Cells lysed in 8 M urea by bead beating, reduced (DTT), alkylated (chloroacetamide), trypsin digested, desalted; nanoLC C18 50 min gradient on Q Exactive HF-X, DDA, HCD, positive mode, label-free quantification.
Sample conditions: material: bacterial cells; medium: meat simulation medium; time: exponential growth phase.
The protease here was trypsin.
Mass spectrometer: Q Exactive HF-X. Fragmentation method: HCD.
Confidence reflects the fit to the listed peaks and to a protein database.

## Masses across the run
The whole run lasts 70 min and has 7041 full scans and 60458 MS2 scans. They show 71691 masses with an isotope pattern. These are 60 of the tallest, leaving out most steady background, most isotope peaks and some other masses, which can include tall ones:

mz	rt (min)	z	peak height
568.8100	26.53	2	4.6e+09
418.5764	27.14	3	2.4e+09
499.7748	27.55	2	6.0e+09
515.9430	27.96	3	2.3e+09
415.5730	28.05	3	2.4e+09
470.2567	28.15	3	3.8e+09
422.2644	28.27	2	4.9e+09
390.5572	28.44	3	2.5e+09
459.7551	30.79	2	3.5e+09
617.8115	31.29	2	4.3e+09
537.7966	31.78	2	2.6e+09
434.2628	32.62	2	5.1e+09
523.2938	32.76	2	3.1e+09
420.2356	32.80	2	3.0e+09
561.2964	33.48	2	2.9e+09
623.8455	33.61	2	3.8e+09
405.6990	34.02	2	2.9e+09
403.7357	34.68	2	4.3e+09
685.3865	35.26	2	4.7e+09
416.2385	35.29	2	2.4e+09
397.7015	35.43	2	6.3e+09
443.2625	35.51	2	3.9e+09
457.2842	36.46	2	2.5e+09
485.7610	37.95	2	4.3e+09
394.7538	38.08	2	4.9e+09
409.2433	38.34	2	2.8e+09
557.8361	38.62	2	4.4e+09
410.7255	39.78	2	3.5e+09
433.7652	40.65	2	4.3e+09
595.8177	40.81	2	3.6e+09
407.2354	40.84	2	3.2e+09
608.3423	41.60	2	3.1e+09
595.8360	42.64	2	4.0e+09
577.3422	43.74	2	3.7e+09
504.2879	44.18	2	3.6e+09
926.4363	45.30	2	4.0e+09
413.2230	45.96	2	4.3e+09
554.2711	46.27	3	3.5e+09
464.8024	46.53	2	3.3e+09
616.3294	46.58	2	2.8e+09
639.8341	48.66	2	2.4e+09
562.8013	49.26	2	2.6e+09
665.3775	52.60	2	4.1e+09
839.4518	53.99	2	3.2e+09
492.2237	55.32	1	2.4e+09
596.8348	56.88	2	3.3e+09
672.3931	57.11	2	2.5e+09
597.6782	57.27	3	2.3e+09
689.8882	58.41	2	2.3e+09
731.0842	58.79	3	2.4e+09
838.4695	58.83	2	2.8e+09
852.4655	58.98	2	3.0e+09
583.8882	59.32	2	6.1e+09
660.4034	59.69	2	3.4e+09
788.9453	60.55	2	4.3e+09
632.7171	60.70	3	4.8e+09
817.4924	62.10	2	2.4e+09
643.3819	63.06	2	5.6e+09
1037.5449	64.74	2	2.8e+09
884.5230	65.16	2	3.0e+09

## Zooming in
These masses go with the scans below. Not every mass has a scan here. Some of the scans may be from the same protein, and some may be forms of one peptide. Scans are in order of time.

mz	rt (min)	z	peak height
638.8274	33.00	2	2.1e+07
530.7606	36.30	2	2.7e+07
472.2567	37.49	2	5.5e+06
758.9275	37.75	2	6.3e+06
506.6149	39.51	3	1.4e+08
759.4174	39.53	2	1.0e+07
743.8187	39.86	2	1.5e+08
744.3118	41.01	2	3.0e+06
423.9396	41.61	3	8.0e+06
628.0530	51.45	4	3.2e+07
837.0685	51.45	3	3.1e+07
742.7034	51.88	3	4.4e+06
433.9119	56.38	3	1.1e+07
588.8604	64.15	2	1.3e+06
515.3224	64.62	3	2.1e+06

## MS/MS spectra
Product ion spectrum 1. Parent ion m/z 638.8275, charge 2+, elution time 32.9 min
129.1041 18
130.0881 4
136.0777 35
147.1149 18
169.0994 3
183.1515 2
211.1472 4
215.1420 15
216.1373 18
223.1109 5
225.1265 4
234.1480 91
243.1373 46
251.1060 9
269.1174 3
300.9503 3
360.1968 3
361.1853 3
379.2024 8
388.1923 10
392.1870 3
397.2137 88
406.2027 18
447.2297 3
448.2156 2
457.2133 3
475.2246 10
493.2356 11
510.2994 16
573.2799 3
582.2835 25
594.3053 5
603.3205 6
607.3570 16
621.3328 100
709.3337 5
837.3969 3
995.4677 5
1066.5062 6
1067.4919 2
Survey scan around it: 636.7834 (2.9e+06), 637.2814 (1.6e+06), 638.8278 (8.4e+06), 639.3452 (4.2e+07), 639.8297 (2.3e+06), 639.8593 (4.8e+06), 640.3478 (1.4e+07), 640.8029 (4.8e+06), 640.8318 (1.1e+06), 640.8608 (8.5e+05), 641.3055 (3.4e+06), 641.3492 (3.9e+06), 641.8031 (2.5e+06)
ID: IPAGTQN(+0.98)GTNFR
Est. probability: 0.90
Identified fragments:
594.3053  y5
709.3337  y6
837.3969  y7
995.4677  y9
1066.5062  y10
582.2835  y11²⁺
211.1472  b2
573.2799  y11-H2O²⁺
183.1515  a2

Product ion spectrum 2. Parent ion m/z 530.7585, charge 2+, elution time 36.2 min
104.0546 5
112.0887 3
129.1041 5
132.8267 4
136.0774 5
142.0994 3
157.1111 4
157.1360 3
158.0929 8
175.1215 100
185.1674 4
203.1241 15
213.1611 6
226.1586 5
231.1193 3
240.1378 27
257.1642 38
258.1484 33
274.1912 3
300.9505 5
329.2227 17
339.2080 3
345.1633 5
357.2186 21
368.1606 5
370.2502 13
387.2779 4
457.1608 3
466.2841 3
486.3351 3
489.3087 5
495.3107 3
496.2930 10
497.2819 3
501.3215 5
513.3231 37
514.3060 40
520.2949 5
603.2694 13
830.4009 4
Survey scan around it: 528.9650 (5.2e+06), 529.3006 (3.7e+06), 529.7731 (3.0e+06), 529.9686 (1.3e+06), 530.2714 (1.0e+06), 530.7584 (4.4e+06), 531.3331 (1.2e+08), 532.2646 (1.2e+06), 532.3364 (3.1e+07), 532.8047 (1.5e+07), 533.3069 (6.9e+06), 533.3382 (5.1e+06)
ID: MVNLPEDDK
Est. probability: 0.90
Identified fragments:
603.2694  y5
830.4009  y7
231.1193  b2
345.1633  b3
203.1241  a2
104.0546  M immonium

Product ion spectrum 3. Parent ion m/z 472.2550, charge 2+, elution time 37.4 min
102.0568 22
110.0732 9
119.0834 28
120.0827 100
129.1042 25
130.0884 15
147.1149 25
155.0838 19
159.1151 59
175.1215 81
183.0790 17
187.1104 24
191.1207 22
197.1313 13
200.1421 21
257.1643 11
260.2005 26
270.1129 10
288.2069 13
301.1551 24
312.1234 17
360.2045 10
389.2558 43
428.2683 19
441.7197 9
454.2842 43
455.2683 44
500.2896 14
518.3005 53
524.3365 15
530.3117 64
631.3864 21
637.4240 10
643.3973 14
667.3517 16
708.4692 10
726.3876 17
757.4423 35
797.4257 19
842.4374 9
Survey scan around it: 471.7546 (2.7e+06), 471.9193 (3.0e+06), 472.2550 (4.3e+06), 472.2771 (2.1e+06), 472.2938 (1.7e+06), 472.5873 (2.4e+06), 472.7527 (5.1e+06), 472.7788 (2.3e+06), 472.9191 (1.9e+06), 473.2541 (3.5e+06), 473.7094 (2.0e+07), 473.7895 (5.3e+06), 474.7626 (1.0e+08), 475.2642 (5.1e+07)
ID: (-17.03)-QTAAAETLR
Est. probability: 0.55
Other candidates: anything else (prob. 0.45)
Identified fragments:
175.1215  y1
288.2069  y2
389.2558  y3
518.3005  y4
500.2896  y4-H2O

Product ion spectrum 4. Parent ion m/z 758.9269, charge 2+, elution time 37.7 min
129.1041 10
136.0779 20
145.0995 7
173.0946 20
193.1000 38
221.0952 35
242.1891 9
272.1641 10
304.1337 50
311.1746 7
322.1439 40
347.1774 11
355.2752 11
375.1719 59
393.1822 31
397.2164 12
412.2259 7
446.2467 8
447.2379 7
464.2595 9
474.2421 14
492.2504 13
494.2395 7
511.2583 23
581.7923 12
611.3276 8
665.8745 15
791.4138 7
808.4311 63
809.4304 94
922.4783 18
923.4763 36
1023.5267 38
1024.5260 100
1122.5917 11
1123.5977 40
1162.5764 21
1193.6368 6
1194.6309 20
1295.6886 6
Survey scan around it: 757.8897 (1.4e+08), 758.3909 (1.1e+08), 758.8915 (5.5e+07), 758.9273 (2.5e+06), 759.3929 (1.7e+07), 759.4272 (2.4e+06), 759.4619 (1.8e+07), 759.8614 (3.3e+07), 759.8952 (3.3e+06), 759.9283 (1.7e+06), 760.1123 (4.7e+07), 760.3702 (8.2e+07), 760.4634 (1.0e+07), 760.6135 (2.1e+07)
ID: LKIPAGTQNGTNFR
Est. probability: 0.60
Other candidates: anything else (prob. 0.40)
Identified fragments:
1162.5764  y11
581.7923  y11²⁺
242.1891  b2
355.2752  b3

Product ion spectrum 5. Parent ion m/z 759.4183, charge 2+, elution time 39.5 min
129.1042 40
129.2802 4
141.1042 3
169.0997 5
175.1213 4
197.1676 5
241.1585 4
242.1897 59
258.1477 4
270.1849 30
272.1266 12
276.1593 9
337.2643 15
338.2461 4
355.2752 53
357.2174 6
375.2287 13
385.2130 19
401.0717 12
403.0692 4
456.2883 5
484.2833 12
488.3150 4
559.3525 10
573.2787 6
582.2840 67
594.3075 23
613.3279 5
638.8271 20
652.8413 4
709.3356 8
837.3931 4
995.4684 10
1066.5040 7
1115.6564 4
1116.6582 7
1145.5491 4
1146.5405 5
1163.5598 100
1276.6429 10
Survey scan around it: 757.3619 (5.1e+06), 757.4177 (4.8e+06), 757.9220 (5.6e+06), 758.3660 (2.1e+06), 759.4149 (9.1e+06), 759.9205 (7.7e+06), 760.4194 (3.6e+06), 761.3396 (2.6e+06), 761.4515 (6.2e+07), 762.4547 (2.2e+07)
Against scan 1, the neutral mass is about 241.18 Da heavier. Shared peaks include that scan's y5, y6, y7, y9, y10 and y11²⁺.
ID: LKIPAGTQN(+0.98)GTNFR
Est. probability: 0.99
Identified fragments:
175.1213  y1
594.3075  y5
709.3356  y6
837.3931  y7
995.4684  y9
1066.5040  y10
1163.5598  y11
582.2840  y11²⁺
1276.6429  y12
638.8271  y12²⁺
242.1897  b2
355.2752  b3
1145.5491  y11-H2O
1146.5405  y11-NH3
573.2787  y11-H2O²⁺
337.2643  b3-H2O
338.2461  b3-NH3
141.1042  internal PA-CO
169.0997  internal PA

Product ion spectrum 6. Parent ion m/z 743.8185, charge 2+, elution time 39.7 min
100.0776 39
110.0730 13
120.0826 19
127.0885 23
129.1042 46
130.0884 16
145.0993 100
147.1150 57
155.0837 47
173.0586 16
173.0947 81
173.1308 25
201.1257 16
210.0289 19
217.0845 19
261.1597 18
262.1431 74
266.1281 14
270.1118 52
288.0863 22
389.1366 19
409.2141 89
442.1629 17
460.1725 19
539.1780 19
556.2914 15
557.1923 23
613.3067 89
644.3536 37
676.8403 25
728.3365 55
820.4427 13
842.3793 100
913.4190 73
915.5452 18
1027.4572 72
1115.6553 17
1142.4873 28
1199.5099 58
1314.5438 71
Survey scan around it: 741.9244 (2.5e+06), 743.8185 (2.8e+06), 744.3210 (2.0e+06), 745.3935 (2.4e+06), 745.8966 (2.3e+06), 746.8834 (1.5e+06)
ID: ATDGDNANDGFFDK
Est. probability: 0.99
Identified fragments:
147.1150  y1
262.1431  y2
409.2141  y3
613.3067  y5
728.3365  y6
842.3793  y7
913.4190  y8
1027.4572  y9
1142.4873  y10
1199.5099  y11
1314.5438  y12
173.0947  b2
460.1725  b5
129.1042  y1-H2O
130.0884  y1-NH3
155.0837  b2-H2O
270.1118  b3-H2O
442.1629  b5-H2O
557.1923  b6-NH3
145.0993  a2
173.0586  internal DG
217.0845  internal TD
288.0863  internal DGD
389.1366  internal TDGD
120.0826  F immonium

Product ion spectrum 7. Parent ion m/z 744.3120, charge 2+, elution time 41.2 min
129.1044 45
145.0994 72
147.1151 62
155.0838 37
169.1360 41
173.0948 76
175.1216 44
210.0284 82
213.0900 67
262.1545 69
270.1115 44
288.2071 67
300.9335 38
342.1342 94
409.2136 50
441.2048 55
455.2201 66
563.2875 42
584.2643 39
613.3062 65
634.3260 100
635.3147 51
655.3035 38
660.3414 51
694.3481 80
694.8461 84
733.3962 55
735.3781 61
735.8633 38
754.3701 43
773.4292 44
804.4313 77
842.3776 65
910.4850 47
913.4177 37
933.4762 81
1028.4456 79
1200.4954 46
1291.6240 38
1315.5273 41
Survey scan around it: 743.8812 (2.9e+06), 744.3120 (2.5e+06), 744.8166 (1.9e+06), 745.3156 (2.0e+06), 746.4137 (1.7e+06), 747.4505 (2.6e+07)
Compared with scan 6, this peptide measures about 0.99 Da heavier. Shared peaks include that scan's b2, y1, y3, y5, y7 and y8. Moved by the same mass: that scan's y9 to 1028.4456, y11 to 1200.4954, y12 to 1315.5273.
ID: ATDGDN(+0.98)ANDGFFDK
Est. probability: 0.99
Identified fragments:
147.1151  y1
409.2136  y3
613.3062  y5
842.3776  y7
913.4177  y8
1028.4456  y9
1200.4954  y11
1315.5273  y12
173.0948  b2
129.1044  y1-H2O
155.0838  b2-H2O
270.1115  b3-H2O
145.0994  a2

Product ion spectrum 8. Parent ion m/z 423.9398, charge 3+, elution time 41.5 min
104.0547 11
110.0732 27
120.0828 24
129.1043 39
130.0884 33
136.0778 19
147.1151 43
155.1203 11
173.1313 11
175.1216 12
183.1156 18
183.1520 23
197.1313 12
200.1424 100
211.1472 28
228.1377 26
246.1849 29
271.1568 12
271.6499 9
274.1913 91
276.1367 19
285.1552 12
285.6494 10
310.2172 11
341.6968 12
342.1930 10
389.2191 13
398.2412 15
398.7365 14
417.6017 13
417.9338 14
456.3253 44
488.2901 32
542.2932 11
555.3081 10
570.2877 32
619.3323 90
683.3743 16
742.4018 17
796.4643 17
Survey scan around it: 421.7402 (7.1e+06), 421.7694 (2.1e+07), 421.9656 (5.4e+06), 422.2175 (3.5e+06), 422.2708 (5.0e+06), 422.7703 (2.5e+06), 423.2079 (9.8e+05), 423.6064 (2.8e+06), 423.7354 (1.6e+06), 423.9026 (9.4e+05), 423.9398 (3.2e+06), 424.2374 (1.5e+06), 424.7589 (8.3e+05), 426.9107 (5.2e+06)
ID: QIHAHLLPIVK selected as M+1
Est. probability: 0.55
Other candidates: anything else (prob. 0.45)
Identified fragments:
147.1151  y1
246.1849  y2
456.3253  y4
130.0884  y1-NH3
570.2877  b5-NH3
285.1552  b5-H2O²⁺
683.3743  b6-NH3
341.6968  b6-H2O²⁺
398.2412  b7-H2O²⁺
417.6017  precursor-H2O³⁺
110.0732  H immonium
417.9338  precursor-H2O³⁺ iso1

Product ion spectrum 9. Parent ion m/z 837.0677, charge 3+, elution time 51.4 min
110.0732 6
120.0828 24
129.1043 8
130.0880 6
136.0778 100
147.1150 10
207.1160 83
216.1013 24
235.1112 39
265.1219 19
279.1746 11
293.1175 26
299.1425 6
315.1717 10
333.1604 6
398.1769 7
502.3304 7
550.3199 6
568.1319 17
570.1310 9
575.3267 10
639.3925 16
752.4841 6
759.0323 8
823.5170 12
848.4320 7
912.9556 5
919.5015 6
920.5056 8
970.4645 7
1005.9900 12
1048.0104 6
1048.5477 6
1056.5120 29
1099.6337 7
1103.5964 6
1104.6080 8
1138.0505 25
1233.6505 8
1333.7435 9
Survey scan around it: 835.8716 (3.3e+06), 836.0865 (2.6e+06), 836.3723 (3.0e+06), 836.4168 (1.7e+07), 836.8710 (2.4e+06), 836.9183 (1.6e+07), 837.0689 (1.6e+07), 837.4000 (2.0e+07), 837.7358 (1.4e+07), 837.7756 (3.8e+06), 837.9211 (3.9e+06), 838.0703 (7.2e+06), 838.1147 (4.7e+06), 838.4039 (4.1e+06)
ID: AYYTADEHENTDFEAIHELIK
Est. probability: 0.99
Identified fragments:
147.1150  y1
502.3304  y4
639.3925  y5
752.4841  y6
823.5170  y7
1099.6337  y9
550.3199  y9²⁺
848.4320  y14²⁺
912.9556  y15²⁺
970.4645  y16²⁺
1005.9900  y17²⁺
1056.5120  y18²⁺
1138.0505  y19²⁺
759.0323  y19³⁺
235.1112  b2
398.1769  b3
129.1043  y1-H2O
130.0880  y1-NH3
207.1160  a2
216.1013  internal NT
265.1219  internal YT
110.0732  H immonium
120.0828  F immonium
136.0778  Y immonium

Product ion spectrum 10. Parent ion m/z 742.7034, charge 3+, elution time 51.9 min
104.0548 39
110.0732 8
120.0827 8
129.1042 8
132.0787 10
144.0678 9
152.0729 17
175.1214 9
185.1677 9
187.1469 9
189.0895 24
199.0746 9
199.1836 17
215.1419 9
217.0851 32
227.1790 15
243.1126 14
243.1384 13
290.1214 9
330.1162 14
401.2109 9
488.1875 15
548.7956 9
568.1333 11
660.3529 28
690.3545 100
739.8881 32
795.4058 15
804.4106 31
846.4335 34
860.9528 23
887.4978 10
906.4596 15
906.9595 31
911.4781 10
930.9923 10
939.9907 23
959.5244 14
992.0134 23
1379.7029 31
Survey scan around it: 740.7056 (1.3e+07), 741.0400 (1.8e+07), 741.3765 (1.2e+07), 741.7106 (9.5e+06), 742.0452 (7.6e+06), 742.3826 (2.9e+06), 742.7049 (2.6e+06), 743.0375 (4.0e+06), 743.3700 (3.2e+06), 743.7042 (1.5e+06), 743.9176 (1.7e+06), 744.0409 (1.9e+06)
ID: DTMGTIEVPADHLWGAQTQR
Est. probability: 0.99
Identified fragments:
175.1214  y1
660.3529  y6
846.4335  y7
959.5244  y8
548.7956  y9²⁺
1379.7029  y12
690.3545  y12²⁺
739.8881  y13²⁺
804.4106  y14²⁺
860.9528  y15²⁺
911.4781  y16²⁺
939.9907  y17²⁺
217.0851  b2
795.4058  y14-H2O²⁺
930.9923  y17-H2O²⁺
199.0746  b2-H2O
330.1162  b3-H2O
488.1875  b5-H2O
189.0895  a2
187.1469  internal TI-CO
215.1419  internal TI
243.1384  internal IE
290.1214  internal TMG
401.2109  internal GTIE
104.0548  M immonium
110.0732  H immonium

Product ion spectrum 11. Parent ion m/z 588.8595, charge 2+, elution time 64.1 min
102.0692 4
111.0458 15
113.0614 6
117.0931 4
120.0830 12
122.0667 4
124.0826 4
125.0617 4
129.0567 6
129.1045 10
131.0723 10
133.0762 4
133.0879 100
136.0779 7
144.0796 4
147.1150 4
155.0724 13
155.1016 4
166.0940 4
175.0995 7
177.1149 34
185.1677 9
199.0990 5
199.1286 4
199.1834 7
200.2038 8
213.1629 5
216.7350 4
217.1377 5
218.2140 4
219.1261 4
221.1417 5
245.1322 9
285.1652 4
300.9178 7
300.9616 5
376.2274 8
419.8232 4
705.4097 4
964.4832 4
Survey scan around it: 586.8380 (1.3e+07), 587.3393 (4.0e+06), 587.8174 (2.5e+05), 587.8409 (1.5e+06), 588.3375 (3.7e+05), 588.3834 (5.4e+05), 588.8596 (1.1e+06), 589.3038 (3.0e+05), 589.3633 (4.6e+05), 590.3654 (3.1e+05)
ID: unassigned

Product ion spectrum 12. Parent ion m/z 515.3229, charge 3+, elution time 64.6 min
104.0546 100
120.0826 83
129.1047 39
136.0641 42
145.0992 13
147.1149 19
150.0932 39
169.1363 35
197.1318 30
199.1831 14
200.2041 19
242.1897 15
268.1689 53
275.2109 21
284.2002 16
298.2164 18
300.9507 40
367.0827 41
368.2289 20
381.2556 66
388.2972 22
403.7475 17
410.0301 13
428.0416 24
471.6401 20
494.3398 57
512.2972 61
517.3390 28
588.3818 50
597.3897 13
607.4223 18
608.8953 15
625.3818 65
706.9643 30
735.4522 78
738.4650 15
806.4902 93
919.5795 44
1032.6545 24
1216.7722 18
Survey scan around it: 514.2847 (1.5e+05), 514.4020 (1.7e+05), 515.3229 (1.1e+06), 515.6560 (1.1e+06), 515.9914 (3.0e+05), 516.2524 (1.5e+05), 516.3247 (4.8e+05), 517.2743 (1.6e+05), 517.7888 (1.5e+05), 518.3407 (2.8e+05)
ID: MPVALIIAFAELKK
Est. probability: 0.99
Identified fragments:
147.1149  y1
275.2109  y2
388.2972  y3
517.3390  y4
588.3818  y5
735.4522  y6
368.2289  y6²⁺
806.4902  y7
403.7475  y7²⁺
919.5795  y8
1032.6545  y9
1216.7722  y11
608.8953  y11²⁺
706.9643  y13²⁺
471.6401  y13³⁺
512.2972  b5
625.3818  b6
738.4650  b7
129.1047  y1-H2O
597.3897  a6
169.1363  internal PV-CO
197.1318  internal PV
242.1897  internal LK
268.1689  internal PVA
284.2002  internal VAL
298.2164  internal ALI
381.2556  internal PVAL
494.3398  internal PVALI
607.4223  internal PVALII
104.0546  M immonium
120.0826  F immonium

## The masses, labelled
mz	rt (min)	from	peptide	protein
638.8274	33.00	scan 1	IPAGTQN(+0.98)GTNFR	dnaJ
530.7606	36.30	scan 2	MVNLPEDDK	fumC
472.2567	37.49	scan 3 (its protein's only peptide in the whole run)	(-17.03)-QTAAAETLR (uncertain)	GTP-binding protein (A0AB35FWP6), if the peptide is right (rests on one peptide)
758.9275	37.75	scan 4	LKIPAGTQNGTNFR (uncertain)	dnaJ, if the peptide is right
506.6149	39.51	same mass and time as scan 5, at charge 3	LKIPAGTQN(+0.98)GTNFR	dnaJ
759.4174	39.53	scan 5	LKIPAGTQN(+0.98)GTNFR	dnaJ
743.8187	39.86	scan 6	ATDGDNANDGFFDK	dnaJ
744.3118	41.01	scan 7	ATDGDN(+0.98)ANDGFFDK	dnaJ
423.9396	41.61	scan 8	QIHAHLLPIVK selected as M+1 (uncertain)	fumC, if the peptide is right
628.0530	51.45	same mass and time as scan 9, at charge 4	AYYTADEHENTDFEAIHELIK	prmA
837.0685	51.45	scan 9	AYYTADEHENTDFEAIHELIK	prmA
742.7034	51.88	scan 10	DTMGTIEVPADHLWGAQTQR	fumC
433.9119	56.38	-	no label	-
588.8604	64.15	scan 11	no label	-
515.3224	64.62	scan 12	MPVALIIAFAELKK	fumC

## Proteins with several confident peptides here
- Scans 1, 5, 6 and 7: 3 peptides of Chaperone protein DnaJ (dnaJ, A0A1D2LEQ7). These scans cover residues 238-251 and 294-307 of its 315 residues. Scan 4 may belong here too.
- Scans 2, 10 and 12: 3 peptides of Fumarate hydratase class II (fumC, A0A2X0QJE4). These scans cover residues 8-27, 39-52 and 453-461 of its 461 residues. Scan 8 may belong here too.